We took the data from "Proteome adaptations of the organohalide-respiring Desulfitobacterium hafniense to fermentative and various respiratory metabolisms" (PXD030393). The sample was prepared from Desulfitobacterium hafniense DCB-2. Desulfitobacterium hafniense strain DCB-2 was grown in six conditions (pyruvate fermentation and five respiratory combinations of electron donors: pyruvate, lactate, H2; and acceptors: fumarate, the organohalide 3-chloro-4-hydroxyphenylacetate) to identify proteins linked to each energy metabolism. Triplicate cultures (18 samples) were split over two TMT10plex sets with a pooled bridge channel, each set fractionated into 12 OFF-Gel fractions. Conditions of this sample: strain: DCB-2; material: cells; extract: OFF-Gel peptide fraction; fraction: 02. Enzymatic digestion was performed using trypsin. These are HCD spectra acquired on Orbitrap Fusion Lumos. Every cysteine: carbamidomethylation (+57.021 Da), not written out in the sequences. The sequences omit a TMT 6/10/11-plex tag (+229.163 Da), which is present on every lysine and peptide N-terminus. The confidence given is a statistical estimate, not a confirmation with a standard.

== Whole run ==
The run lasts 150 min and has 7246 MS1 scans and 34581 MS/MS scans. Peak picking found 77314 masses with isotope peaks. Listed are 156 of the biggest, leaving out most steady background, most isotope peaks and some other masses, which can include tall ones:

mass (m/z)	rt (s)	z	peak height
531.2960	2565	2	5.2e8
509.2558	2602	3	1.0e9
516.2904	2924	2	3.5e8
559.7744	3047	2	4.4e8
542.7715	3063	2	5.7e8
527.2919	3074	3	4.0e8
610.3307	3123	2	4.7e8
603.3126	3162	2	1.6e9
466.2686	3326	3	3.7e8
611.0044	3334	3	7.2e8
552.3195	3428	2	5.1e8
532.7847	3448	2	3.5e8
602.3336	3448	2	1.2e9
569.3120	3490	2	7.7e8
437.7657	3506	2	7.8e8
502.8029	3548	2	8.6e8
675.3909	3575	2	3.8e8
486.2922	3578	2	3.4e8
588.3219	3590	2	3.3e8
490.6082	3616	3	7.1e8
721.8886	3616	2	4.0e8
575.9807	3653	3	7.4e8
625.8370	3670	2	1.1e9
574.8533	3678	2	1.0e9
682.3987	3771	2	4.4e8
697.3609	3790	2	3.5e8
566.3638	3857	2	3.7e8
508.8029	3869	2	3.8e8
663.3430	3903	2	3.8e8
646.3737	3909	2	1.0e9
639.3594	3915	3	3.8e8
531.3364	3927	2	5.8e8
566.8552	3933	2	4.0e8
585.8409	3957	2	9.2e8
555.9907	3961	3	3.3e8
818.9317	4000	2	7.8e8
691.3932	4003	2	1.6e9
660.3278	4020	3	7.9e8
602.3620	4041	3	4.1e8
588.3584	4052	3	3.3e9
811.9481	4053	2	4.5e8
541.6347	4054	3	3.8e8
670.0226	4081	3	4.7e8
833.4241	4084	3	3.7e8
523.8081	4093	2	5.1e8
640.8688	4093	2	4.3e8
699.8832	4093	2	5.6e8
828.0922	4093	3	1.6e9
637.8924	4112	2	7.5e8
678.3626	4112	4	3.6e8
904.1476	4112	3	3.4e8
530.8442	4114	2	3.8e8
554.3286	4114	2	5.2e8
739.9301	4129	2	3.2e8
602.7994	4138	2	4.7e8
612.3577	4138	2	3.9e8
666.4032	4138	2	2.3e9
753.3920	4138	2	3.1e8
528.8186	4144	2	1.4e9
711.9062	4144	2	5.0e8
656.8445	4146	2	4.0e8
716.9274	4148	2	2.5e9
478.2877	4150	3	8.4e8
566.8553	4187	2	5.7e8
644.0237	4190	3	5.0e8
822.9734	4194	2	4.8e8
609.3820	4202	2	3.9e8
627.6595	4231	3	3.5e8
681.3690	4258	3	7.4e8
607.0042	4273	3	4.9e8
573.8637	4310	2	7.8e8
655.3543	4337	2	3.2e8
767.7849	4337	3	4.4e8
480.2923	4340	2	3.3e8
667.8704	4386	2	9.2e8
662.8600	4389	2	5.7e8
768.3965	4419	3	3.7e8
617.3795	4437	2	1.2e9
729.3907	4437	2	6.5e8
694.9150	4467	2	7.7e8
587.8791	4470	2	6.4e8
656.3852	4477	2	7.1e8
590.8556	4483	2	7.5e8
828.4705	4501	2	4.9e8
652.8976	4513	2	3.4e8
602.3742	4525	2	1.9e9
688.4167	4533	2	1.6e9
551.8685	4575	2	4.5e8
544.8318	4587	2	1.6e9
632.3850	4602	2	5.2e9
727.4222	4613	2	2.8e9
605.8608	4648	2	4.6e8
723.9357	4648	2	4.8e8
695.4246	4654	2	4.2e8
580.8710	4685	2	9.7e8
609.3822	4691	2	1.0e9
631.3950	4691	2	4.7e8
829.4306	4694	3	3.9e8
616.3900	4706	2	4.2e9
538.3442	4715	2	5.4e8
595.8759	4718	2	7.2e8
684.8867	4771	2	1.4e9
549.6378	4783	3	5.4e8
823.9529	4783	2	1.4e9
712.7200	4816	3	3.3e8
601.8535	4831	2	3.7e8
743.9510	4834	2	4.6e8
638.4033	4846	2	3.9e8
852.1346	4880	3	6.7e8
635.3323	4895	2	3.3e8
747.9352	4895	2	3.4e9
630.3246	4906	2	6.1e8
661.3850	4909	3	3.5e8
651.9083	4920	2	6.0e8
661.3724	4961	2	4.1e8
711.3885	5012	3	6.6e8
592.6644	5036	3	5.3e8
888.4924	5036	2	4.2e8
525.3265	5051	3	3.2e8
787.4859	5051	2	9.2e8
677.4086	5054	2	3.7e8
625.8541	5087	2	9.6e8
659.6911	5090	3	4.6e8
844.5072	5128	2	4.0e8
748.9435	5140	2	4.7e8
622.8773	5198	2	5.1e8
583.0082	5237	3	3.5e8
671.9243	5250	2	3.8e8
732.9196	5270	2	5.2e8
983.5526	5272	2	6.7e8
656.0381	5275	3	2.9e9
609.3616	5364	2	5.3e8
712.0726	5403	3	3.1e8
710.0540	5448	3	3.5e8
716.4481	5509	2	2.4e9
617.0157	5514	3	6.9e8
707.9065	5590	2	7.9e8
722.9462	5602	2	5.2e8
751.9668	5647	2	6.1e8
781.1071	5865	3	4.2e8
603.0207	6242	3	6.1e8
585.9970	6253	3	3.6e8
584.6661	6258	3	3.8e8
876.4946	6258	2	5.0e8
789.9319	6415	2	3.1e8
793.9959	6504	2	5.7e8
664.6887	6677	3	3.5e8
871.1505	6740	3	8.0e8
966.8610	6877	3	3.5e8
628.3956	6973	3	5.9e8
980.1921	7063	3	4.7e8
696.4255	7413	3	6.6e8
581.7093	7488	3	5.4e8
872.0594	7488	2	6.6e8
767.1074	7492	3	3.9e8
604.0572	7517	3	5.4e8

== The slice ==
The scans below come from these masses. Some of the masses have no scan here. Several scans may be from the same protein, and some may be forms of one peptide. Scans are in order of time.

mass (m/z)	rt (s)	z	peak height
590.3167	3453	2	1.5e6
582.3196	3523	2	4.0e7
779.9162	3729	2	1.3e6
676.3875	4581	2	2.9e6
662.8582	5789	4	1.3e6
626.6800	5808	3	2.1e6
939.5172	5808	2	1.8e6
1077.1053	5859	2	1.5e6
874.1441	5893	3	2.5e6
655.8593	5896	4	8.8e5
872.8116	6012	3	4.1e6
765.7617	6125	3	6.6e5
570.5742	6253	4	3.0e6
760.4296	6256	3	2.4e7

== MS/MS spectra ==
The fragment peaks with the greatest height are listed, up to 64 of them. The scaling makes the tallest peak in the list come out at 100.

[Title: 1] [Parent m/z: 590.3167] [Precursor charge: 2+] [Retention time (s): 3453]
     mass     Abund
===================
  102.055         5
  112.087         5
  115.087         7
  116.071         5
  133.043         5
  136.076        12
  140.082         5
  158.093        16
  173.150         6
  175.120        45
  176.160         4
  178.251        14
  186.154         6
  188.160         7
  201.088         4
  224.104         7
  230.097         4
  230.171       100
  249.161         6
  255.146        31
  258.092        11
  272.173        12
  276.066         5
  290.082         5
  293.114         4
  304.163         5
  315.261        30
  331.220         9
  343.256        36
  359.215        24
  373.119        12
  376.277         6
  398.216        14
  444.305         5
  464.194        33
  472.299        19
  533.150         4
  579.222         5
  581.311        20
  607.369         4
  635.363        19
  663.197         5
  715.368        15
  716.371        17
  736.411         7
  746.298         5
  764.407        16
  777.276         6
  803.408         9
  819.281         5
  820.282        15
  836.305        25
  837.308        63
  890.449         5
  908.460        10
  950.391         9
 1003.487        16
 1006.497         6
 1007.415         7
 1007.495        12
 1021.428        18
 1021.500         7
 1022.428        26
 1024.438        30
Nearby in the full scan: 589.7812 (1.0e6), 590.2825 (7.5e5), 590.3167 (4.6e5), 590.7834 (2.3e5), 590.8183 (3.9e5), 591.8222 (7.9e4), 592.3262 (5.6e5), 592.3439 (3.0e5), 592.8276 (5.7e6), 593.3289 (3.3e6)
Fragment annotation: nothing assigned
Possible peptides: not identified

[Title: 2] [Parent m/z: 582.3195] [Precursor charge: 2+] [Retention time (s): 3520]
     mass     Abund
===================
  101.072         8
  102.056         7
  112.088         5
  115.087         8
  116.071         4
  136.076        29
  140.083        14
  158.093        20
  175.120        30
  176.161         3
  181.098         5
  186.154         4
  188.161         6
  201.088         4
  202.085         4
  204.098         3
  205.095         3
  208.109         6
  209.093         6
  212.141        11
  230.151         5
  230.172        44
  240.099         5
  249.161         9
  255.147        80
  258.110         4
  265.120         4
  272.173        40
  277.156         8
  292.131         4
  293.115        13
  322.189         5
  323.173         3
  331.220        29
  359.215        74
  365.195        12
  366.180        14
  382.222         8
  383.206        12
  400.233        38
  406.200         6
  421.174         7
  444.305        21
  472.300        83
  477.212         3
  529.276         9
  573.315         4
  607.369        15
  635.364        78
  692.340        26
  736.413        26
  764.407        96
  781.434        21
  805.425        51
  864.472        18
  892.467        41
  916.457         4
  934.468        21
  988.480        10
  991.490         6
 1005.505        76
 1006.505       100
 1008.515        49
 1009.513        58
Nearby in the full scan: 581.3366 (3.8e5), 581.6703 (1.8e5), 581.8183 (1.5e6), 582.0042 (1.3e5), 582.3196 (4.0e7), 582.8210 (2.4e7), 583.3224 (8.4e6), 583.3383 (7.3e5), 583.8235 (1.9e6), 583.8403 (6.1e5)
Fragment annotation: 175.120 (y1 +R) | 272.173 (y2 +P) | 400.233 (y3 +Q) | 529.276 (y4 +E) | 692.340 (y5 +Y) | 805.425 (y6 +I) | 359.215 (b1 +E) | 472.300 (b2 +I) | 635.364 (b3 +Y) | 764.407 (b4 +E) | 892.467 (b5 +Q) | 158.093 (y1-17) | 255.147 (y2-17) | 382.222 (y3-18) | 383.206 (y3-17) | 331.220 (a1) | 444.305 (a2) | 607.369 (a3) | 736.413 (a4) | 864.472 (a5) | 573.315 (precursor-18^2) | 240.099 (int(EQ-18)) | 249.161 (int(IY-28)) | 258.110 (int(EQ)) | 265.120 (int(YE-28)) | 277.156 (int(IY)) | 293.115 (int(YE)) | 406.200 (int(IYE)) | 421.174 (int(YEQ)) | 101.072 (Q immonium) | 102.056 (E immonium) | 112.088 (R-17 immonium) | 136.076 (Y immonium) | 230.172 (cleaved tag)
Possible peptides:
1. EIYEQPR 99%

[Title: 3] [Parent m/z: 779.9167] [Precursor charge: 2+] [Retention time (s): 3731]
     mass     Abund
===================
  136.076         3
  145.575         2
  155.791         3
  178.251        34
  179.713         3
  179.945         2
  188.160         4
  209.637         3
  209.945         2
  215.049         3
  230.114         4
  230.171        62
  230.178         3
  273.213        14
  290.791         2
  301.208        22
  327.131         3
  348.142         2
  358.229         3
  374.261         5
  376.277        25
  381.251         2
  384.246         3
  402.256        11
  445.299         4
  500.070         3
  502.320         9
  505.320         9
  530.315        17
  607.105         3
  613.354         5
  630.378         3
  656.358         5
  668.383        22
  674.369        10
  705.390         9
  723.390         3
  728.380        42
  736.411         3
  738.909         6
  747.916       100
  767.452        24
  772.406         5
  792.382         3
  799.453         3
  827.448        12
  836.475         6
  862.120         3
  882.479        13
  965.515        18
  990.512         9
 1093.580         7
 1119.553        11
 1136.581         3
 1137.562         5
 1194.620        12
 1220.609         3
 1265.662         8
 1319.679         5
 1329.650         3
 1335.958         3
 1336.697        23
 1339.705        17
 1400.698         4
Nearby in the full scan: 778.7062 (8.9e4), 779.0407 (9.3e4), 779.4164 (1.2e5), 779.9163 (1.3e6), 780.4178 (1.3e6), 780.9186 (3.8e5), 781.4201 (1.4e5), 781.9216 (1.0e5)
Fragment annotation: 376.277 (y1 +K) | 505.320 (y2 +E) | 668.383 (y3 +Y) | 767.452 (y4 +V) | 882.479 (y5 +D) | 301.208 (b1 +A) | 402.256 (b2 +T) | 530.315 (b3 +Q) | 792.382 (b5 +M(+15.99)D) | 965.515 (y6-64) | 1093.580 (y7-64) | 1194.620 (y8-64) | 384.246 (b2-18) | 613.354 (b4-64) | 728.380 (b5-64) | 827.448 (b6-64) | 990.512 (b7-64) | 1119.553 (b8-64) | 273.213 (a1) | 374.261 (a2) | 502.320 (a3) | 747.916 (precursor-64^2) | 136.076 (Y immonium) | 230.171 (cleaved tag)
Possible peptides:
1. ATQM(+15.99)DVYEK 99%

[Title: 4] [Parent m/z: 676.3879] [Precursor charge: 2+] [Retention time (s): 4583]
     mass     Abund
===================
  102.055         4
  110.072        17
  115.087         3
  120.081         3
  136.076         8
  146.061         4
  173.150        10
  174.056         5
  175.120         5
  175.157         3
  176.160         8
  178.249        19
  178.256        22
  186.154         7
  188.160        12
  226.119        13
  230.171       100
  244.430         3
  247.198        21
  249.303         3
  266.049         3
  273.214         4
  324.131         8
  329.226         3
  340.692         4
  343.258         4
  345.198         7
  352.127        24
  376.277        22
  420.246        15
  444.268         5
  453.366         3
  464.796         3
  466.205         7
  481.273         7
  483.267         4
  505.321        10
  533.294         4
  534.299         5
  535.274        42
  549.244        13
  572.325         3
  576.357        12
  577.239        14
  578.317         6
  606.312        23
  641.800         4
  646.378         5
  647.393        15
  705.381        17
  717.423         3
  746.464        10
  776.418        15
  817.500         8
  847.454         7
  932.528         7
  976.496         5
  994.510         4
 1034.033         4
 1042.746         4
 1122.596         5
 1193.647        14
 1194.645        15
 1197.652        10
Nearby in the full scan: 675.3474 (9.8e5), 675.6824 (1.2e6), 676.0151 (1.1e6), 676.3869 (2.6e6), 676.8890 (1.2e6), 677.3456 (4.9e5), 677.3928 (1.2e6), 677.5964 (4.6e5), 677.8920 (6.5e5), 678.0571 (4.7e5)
Fragment annotation: 376.277 (y1 +K) | 505.321 (y2 +E) | 576.357 (y3 +A) | 647.393 (y4 +A) | 746.464 (y5 +V) | 817.500 (y6 +A) | 932.528 (y7 +D) | 420.246 (b1 +W(+3.99)) | 535.274 (b2 +D) | 606.312 (b3 +A) | 705.381 (b4 +V) | 776.418 (b5 +A) | 847.454 (b6 +A) | 976.496 (b7 +E) | 578.317 (a3) | 102.055 (E immonium) | 230.171 (cleaved tag)
Possible peptides:
1. W(+3.99)DAVAAEK 90%

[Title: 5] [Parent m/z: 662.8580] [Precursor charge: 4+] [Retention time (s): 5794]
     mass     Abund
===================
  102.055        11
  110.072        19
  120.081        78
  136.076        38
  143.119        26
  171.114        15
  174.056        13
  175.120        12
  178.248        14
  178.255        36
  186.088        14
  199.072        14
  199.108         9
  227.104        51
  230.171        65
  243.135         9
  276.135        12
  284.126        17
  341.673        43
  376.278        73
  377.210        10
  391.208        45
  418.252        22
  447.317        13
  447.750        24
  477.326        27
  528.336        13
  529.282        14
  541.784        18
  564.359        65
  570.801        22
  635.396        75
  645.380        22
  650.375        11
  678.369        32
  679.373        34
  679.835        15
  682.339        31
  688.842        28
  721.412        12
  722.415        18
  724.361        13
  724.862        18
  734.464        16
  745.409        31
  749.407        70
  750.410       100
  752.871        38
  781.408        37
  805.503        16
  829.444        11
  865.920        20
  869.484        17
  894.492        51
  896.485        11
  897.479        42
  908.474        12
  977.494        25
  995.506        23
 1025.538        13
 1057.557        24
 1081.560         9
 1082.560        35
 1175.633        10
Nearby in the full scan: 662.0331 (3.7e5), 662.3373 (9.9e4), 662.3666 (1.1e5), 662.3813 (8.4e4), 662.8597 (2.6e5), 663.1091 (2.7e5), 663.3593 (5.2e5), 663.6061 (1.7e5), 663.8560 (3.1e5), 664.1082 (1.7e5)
Fragment annotation: 376.278 (y1 +K) | 477.326 (y2 +T) | 564.359 (y3 +S) | 635.396 (y4 +A) | 734.464 (y5 +V) | 805.503 (y6 +A) | 682.339 (b4) | 341.673 (b4^2) | 781.408 (b5 +V) | 391.208 (b5^2) | 894.492 (b6 +I) | 447.750 (b6^2) | 1057.557 (b7 +Y) | 529.282 (b7^2) | 688.842 (b9^2 +TW(+31.99)) | 724.361 (b10^2 +A) | 752.871 (b11^2 +G) | 865.920 (b13^2 +PE) | 570.801 (b8-18^2) | 679.835 (b9-18^2) | 143.119 (int(AV-28)) | 171.114 (int(AV)) | 199.108 (int(PE-28)) | 227.104 (int(PE)) | 243.135 (int(EI)) | 284.126 (int(GPE)) | 102.055 (E immonium) | 110.072 (H immonium) | 136.076 (Y immonium) | 230.171 (cleaved tag) | 724.862 (b10^2 M+1)
Possible peptides:
1. EAHDVIYTW(+31.99)AGPEIAVASTK 85%
2. another sequence or form 15%

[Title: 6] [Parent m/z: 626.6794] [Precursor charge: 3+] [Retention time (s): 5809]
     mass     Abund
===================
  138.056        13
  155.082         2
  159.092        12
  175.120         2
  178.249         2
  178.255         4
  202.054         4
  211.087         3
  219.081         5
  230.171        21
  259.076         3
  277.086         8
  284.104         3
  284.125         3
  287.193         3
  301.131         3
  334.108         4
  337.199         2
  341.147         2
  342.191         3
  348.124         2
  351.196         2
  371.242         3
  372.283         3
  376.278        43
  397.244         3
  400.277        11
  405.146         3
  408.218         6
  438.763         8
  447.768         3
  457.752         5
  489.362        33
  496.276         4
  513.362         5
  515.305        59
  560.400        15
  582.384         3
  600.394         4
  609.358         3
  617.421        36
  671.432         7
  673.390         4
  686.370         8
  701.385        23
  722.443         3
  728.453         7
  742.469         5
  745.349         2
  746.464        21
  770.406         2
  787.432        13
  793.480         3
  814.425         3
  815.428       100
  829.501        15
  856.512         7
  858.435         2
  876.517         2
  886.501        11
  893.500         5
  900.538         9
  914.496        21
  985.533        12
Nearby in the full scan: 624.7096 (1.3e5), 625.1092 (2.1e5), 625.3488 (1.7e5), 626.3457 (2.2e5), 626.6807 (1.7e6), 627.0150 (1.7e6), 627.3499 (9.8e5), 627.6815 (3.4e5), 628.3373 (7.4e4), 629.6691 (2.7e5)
Fragment annotation: 376.278 (y1 +K) | 489.362 (y2 +L) | 560.400 (y3 +A) | 617.421 (y4 +G) | 746.464 (y5 +E) | 893.500 (y6 +M(+15.99)) | 287.193 (b1 +G) | 400.277 (b2 +L) | 515.305 (b3 +D) | 701.385 (b4 +W) | 815.428 (b5 +N) | 914.496 (b6 +V) | 985.533 (b7 +A) | 600.394 (y4-17) | 728.453 (y5-18) | 829.501 (y6-64) | 900.538 (y7-64) | 372.283 (a2) | 673.390 (a4) | 787.432 (a5) | 886.501 (a6) | 219.081 (int(AM(+15.99))) | 259.076 (int(M(+15.99)E-18)) | 277.086 (int(M(+15.99)E)) | 301.131 (int(WN)) | 334.108 (int(M(+15.99)EG)) | 348.124 (int(AM(+15.99)E)) | 405.146 (int(AM(+15.99)EG)) | 159.092 (W immonium) | 230.171 (cleaved tag)
Possible peptides:
1. GLDWNVAM(+15.99)EGALK 99%

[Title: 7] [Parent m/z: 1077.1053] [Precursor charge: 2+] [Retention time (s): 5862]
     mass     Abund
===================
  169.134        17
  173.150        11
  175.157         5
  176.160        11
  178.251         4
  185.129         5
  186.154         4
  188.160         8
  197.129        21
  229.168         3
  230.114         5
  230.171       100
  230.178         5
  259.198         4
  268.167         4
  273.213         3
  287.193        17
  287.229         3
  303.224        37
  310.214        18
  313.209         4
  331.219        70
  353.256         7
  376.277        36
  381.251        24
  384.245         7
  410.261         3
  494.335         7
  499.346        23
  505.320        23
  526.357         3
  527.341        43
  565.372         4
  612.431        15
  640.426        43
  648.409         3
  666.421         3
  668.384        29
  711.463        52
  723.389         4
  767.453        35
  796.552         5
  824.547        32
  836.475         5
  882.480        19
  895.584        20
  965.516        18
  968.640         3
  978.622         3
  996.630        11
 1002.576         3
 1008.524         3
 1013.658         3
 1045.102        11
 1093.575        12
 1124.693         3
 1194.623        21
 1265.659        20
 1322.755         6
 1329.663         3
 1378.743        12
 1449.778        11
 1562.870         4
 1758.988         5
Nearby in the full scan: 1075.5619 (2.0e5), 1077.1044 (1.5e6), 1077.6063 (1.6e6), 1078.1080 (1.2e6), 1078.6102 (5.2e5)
Relative to scan 3, this peptide measures about 594.38 Da heavier. Recurring here: that scan's y1, y2, y3, y4 and y5. Shifted by that mass: scan 3's b1 to 895.584 (b7 here), b2 to 996.630 (b8 here), b3 to 1124.693 (b9 here).
Fragment annotation: 376.277 (y1 +K) | 505.320 (y2 +E) | 668.384 (y3 +Y) | 767.453 (y4 +V) | 882.480 (y5 +D) | 1329.663 (y9) | 331.219 (b1 +T) | 527.341 (b3 +PV) | 640.426 (b4 +I) | 711.463 (b5 +A) | 824.547 (b6 +L) | 895.584 (b7 +A) | 996.630 (b8 +T) | 1124.693 (b9 +Q) | 965.516 (y6-64) | 1093.575 (y7-64) | 1194.623 (y8-64) | 1265.659 (y9-64) | 1378.743 (y10-64) | 1449.778 (y11-64) | 1562.870 (y12-64) | 1758.988 (y14-64) | 410.261 (b2-18) | 978.622 (b8-18) | 1322.755 (b11-64) | 303.224 (a1) | 499.346 (a3) | 612.431 (a4) | 796.552 (a6) | 968.640 (a8) | 1045.102 (precursor-64^2) | 169.134 (int(PV-28)) | 185.129 (int(IA)) | 197.129 (int(PV)) | 230.114 (int(TQ)) | 310.214 (int(PVI)) | 381.251 (int(PVIA)) | 494.335 (int(PVIAL)) | 565.372 (int(PVIALA)) | 230.171 (cleaved tag)
Possible peptides:
1. TPVIALATQM(+15.99)DVYEK 99%

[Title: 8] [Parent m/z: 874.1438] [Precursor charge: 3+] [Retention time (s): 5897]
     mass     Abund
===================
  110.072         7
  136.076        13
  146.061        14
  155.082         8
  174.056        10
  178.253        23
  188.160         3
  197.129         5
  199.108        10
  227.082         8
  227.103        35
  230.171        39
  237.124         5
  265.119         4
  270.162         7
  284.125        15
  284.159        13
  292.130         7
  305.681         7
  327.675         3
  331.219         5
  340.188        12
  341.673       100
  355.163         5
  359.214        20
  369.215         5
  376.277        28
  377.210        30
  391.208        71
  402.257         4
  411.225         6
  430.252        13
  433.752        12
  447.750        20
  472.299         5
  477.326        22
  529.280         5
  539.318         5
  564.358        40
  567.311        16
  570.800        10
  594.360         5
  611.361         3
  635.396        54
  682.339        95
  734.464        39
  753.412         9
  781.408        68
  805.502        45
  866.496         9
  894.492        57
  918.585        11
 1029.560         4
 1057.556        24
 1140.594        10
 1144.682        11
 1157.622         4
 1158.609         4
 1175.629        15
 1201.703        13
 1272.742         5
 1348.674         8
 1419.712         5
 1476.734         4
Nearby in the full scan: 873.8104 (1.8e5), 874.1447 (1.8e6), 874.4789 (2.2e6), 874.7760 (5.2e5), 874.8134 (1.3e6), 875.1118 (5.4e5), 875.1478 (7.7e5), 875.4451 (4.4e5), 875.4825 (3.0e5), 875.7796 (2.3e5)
Compared with scan 5, this peptide measures about 27.99 Da lighter. Recurring here: that scan's b7, b7^2, y1, y2, y3, y4, y5 and y6.
Fragment annotation: 376.277 (y1 +K) | 477.326 (y2 +T) | 564.358 (y3 +S) | 635.396 (y4 +A) | 734.464 (y5 +V) | 805.502 (y6 +A) | 918.585 (y7 +I) | 1144.682 (y9 +PE) | 1201.703 (y10 +G) | 1272.742 (y11 +A) | 359.214 (b1 +E) | 430.252 (b2 +A) | 567.311 (b3 +H) | 284.159 (b3^2) | 682.339 (b4 +D) | 341.673 (b4^2) | 781.408 (b5 +V) | 391.208 (b5^2) | 894.492 (b6 +I) | 447.750 (b6^2) | 1057.556 (b7 +Y) | 529.280 (b7^2) | 1158.609 (b8 +T) | 1348.674 (b9 +W(+3.99)) | 1419.712 (b10 +A) | 1476.734 (b11 +G) | 1140.594 (b8-18) | 570.800 (b8-18^2) | 331.219 (a1) | 402.257 (a2) | 539.318 (a3) | 753.412 (a5) | 866.496 (a6) | 1029.560 (a7) | 155.082 (int(GP)) | 199.108 (int(PE-28)) | 227.103 (int(PE)) | 237.124 (int(YT-28)) | 265.119 (int(YT)) | 284.125 (int(GPE)) | 292.130 (int(TW(+3.99))) | 340.188 (int(PEI)) | 355.163 (int(AGPE)) | 411.225 (int(PEIA)) | 110.072 (H immonium) | 136.076 (Y immonium) | 230.171 (cleaved tag)
Possible peptides:
1. EAHDVIYTW(+3.99)AGPEIAVASTK 90%

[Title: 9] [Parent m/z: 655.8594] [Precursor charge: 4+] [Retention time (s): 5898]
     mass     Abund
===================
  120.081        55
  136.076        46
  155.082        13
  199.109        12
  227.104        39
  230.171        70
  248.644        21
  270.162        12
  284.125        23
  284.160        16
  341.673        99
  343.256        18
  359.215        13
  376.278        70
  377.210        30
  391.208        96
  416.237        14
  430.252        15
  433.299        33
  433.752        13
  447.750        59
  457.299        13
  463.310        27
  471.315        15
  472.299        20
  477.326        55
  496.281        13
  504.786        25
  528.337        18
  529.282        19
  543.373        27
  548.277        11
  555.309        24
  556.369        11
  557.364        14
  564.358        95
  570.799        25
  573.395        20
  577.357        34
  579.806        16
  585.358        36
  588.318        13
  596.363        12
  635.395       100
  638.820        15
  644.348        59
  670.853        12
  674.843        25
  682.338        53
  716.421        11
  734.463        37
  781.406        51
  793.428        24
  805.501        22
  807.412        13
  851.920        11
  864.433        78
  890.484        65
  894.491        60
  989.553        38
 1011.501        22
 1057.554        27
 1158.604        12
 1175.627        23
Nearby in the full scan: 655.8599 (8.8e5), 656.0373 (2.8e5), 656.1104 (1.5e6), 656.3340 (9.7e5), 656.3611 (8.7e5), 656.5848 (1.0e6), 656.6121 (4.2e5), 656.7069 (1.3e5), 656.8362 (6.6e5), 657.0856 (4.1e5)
The same neutral mass as scan 8, in a different charge state and at about the same time. Shared peaks include scan 8's b7^2, b8, y1, y2, y3, y4, y5 and y6.
Fragment annotation: 376.278 (y1 +K) | 477.326 (y2 +T) | 564.358 (y3 +S) | 635.395 (y4 +A) | 734.463 (y5 +V) | 805.501 (y6 +A) | 359.215 (b1 +E) | 430.252 (b2 +A) | 284.160 (b3^2 +H) | 682.338 (b4 +D) | 341.673 (b4^2) | 781.406 (b5 +V) | 391.208 (b5^2) | 894.491 (b6 +I) | 447.750 (b6^2) | 1057.554 (b7 +Y) | 529.282 (b7^2) | 1158.604 (b8 +T) | 579.806 (b8^2) | 674.843 (b9^2 +W(+3.99)) | 851.920 (b13^2) | 570.799 (b8-18^2) | 155.082 (int(GP)) | 199.109 (int(PE-28)) | 227.104 (int(PE)) | 284.125 (int(GPE)) | 136.076 (Y immonium) | 230.171 (cleaved tag)
Possible peptides:
1. EAHDVIYTW(+3.99)AGPEIAVASTK 90%

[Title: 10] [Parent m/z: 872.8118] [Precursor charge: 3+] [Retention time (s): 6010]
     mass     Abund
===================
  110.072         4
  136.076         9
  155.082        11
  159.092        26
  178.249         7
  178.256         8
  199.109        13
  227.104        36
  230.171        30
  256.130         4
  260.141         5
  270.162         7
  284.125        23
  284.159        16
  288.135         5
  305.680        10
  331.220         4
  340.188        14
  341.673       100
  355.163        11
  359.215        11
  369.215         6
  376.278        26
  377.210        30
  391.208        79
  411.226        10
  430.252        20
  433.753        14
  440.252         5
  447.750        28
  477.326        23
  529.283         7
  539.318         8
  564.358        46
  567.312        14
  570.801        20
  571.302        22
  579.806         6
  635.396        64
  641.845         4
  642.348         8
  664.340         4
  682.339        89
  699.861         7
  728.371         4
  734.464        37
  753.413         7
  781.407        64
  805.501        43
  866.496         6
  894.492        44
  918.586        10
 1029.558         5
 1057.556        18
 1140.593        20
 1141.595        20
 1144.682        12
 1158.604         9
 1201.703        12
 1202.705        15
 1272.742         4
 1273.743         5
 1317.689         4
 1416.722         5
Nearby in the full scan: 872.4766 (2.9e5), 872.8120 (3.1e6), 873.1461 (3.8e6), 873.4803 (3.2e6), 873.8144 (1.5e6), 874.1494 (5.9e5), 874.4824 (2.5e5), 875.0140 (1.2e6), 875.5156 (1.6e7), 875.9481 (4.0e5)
Relative to scan 9, the neutral mass is about 3.99 Da lighter. Recurring here: that scan's b8, b8^2, y1, y2, y3, y4, y5 and y6.
Fragment annotation: 376.278 (y1 +K) | 477.326 (y2 +T) | 564.358 (y3 +S) | 635.396 (y4 +A) | 734.464 (y5 +V) | 805.501 (y6 +A) | 918.586 (y7 +I) | 1144.682 (y9 +PE) | 1201.703 (y10 +G) | 1272.742 (y11 +A) | 359.215 (b1 +E) | 430.252 (b2 +A) | 567.312 (b3 +H) | 284.159 (b3^2) | 682.339 (b4 +D) | 341.673 (b4^2) | 781.407 (b5 +V) | 391.208 (b5^2) | 894.492 (b6 +I) | 447.750 (b6^2) | 1057.556 (b7 +Y) | 529.283 (b7^2) | 1158.604 (b8 +T) | 579.806 (b8^2) | 1140.593 (b8-18) | 570.801 (b8-18^2) | 331.220 (a1) | 539.318 (a3) | 753.413 (a5) | 866.496 (a6) | 1029.558 (a7) | 155.082 (int(GP)) | 199.109 (int(PE-28)) | 227.104 (int(PE)) | 260.141 (int(TW-28)) | 284.125 (int(GPE)) | 288.135 (int(TW)) | 340.188 (int(PEI)) | 355.163 (int(AGPE)) | 411.226 (int(PEIA)) | 110.072 (H immonium) | 136.076 (Y immonium) | 159.092 (W immonium) | 230.171 (cleaved tag) | 571.302 (b8-18^2 M+1) | 1141.595 (b8-18 M+1) | 1202.705 (y10 M+1) | 1273.743 (y11 M+1)
Possible peptides:
1. EAHDVIYTWAGPEIAVASTK 99%

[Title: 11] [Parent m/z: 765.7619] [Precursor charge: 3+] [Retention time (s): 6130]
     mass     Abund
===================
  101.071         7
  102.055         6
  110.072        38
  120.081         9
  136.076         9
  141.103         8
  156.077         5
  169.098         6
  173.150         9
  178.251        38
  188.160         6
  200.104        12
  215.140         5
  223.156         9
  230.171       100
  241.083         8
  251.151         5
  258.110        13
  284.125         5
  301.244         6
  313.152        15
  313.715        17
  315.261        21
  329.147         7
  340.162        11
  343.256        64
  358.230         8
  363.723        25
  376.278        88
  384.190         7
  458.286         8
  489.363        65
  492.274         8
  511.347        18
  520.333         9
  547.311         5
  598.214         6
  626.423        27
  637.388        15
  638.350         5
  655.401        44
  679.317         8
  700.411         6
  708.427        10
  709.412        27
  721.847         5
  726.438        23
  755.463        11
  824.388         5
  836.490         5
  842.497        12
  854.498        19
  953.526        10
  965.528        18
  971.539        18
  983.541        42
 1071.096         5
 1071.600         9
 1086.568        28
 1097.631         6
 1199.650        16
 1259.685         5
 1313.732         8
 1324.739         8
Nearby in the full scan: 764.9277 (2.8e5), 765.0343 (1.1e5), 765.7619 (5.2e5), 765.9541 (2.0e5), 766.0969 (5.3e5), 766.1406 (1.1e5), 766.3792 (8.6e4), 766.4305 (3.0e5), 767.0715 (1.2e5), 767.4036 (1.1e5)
Fragment annotation: 376.278 (y1 +K) | 489.363 (y2 +I) | 626.423 (y3 +H) | 313.715 (y3^2) | 755.463 (y4 +E) | 842.497 (y5 +S) | 971.539 (y6 +E) | 1086.568 (y7 +D) | 1199.650 (y8 +L) | 343.256 (b1 +L) | 655.401 (b4 +P(+15.99)AQ) | 726.438 (b5 +A) | 854.498 (b6 +Q) | 983.541 (b7 +E) | 1324.739 (b10 +ILD) | 953.526 (y6-18) | 637.388 (b4-18) | 708.427 (b5-18) | 709.412 (b5-17) | 836.490 (b6-18) | 965.528 (b7-18) | 315.261 (a1) | 200.104 (int(AQ)) | 223.156 (int(HI-28)) | 251.151 (int(HI)) | 258.110 (int(QE)) | 313.152 (int(P(+15.99)AQ)) | 329.147 (int(AQE)) | 384.190 (int(P(+15.99)AQA)) | 101.071 (Q immonium) | 102.055 (E immonium) | 110.072 (H immonium) | 230.171 (cleaved tag)
Possible peptides:
1. LP(+15.99)AQAQEILDESEHIK 30%
2. another sequence or form 70%

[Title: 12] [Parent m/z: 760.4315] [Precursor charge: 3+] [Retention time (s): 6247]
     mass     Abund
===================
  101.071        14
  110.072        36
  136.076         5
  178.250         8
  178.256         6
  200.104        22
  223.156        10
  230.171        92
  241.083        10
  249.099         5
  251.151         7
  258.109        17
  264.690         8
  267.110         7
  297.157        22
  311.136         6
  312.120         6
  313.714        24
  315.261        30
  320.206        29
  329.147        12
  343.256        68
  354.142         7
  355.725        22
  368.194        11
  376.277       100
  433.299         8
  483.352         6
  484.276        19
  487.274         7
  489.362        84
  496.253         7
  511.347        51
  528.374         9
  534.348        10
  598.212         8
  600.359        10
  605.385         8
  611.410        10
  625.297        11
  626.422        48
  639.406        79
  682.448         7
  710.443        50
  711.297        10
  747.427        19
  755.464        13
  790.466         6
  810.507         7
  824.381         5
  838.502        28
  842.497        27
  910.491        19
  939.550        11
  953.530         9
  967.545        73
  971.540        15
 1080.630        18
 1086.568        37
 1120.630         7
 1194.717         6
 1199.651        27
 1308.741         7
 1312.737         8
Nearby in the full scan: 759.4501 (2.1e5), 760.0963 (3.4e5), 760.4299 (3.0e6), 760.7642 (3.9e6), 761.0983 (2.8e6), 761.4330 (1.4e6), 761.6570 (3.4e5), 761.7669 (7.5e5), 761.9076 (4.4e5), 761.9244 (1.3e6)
Fragment annotation: 376.277 (y1 +K) | 489.362 (y2 +I) | 626.422 (y3 +H) | 313.714 (y3^2) | 755.464 (y4 +E) | 842.497 (y5 +S) | 971.540 (y6 +E) | 1086.568 (y7 +D) | 1199.651 (y8 +L) | 1312.737 (y9 +I) | 343.256 (b1 +L) | 511.347 (b3 +PA) | 639.406 (b4 +Q) | 710.443 (b5 +A) | 838.502 (b6 +Q) | 967.545 (b7 +E) | 1080.630 (b8 +I) | 1308.741 (b10 +LD) | 953.530 (y6-18) | 315.261 (a1) | 483.352 (a3) | 611.410 (a4) | 682.448 (a5) | 810.507 (a6) | 939.550 (a7) | 200.104 (int(AQ)) | 223.156 (int(HI-28)) | 249.099 (int(EH-18)) | 251.151 (int(HI)) | 258.109 (int(QE)) | 267.110 (int(EH)) | 297.157 (int(PAQ)) | 311.136 (int(AQE-18)) | 329.147 (int(AQE)) | 354.142 (int(SEH)) | 368.194 (int(PAQA)) | 484.276 (int(QEIL)) | 496.253 (int(PAQAQ)) | 625.297 (int(PAQAQE)) | 101.071 (Q immonium) | 110.072 (H immonium) | 230.171 (cleaved tag)
Possible peptides:
1. LPAQAQEILDESEHIK 99%

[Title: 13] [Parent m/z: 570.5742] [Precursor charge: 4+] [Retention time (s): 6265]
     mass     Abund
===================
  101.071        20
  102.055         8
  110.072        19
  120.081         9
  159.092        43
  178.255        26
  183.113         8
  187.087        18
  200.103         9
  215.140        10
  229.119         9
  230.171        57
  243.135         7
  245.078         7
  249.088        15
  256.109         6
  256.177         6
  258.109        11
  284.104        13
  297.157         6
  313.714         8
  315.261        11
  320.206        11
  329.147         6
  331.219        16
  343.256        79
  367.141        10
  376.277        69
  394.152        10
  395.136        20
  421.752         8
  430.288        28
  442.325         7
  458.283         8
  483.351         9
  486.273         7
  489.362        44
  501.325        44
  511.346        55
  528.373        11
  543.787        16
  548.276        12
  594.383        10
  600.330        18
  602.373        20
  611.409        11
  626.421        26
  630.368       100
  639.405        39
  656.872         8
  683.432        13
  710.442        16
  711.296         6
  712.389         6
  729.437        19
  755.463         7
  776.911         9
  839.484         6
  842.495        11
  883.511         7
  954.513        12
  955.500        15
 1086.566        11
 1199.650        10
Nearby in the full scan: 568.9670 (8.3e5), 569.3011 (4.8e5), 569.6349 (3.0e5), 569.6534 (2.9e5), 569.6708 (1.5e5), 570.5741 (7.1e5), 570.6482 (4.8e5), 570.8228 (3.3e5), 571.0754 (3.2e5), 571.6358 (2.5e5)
The same neutral mass as scan 12, at another charge and at about the same time. Shared peaks include that scan's y1, y2, y3, y3^2, y4, y5, y7 and y8.
Fragment annotation: 376.277 (y1 +K) | 489.362 (y2 +I) | 626.421 (y3 +H) | 313.714 (y3^2) | 755.463 (y4 +E) | 842.495 (y5 +S) | 421.752 (y5^2) | 486.273 (y6^2 +E) | 1086.566 (y7 +D) | 543.787 (y7^2) | 1199.650 (y8 +L) | 600.330 (y8^2) | 656.872 (y9^2 +I) | 343.256 (b1 +L) | 511.346 (b3 +PA) | 639.405 (b4 +Q) | 710.442 (b5 +A) | 954.513 (y6-17) | 712.389 (y10-18^2) | 776.911 (y11-17^2) | 315.261 (a1) | 483.351 (a3) | 611.409 (a4) | 200.103 (int(AQ)) | 215.140 (int(EI-28)) | 229.119 (int(LD)) | 243.135 (int(EI)) | 245.078 (int(DE)) | 258.109 (int(QE)) | 297.157 (int(PAQ)) | 329.147 (int(AQE)) | 101.071 (Q immonium) | 102.055 (E immonium) | 110.072 (H immonium) | 230.171 (cleaved tag)
Possible peptides:
1. LPAQAQEILDESEHIK 99%

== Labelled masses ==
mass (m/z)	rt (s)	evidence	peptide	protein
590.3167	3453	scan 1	unknown	-
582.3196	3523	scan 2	EIYEQPR	glmS
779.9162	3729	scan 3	ATQM(+15.99)DVYEK	glmS
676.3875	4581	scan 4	W(+3.99)DAVAAEK	glmS
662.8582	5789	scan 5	EAHDVIYTW(+31.99)AGPEIAVASTK	glmS
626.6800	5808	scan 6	GLDWNVAM(+15.99)EGALK	glmS
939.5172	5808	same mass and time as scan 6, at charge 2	GLDWNVAM(+15.99)EGALK	glmS
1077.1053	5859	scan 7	TPVIALATQM(+15.99)DVYEK	glmS
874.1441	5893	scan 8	EAHDVIYTW(+3.99)AGPEIAVASTK	glmS
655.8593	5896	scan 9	EAHDVIYTW(+3.99)AGPEIAVASTK	glmS
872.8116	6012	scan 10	EAHDVIYTWAGPEIAVASTK	glmS
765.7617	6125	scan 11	LP(+15.99)AQAQEILDESEHIK (only a guess)	glmS, if the peptide is right
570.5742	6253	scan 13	LPAQAQEILDESEHIK	glmS
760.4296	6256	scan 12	LPAQAQEILDESEHIK	glmS

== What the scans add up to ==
- Scans 2, 3, 4, 5, 6, 7, 8, 9, 10, 12 and 13: 7 peptides of Glutamine--fructose-6-phosphate aminotransferase [isomerizing] (glmS, B8FX13). These scans cover residues 238-245, 255-261, 382-401, 439-454, 472-484 and 513-527 of its 607 residues. Scan 11 may belong here too.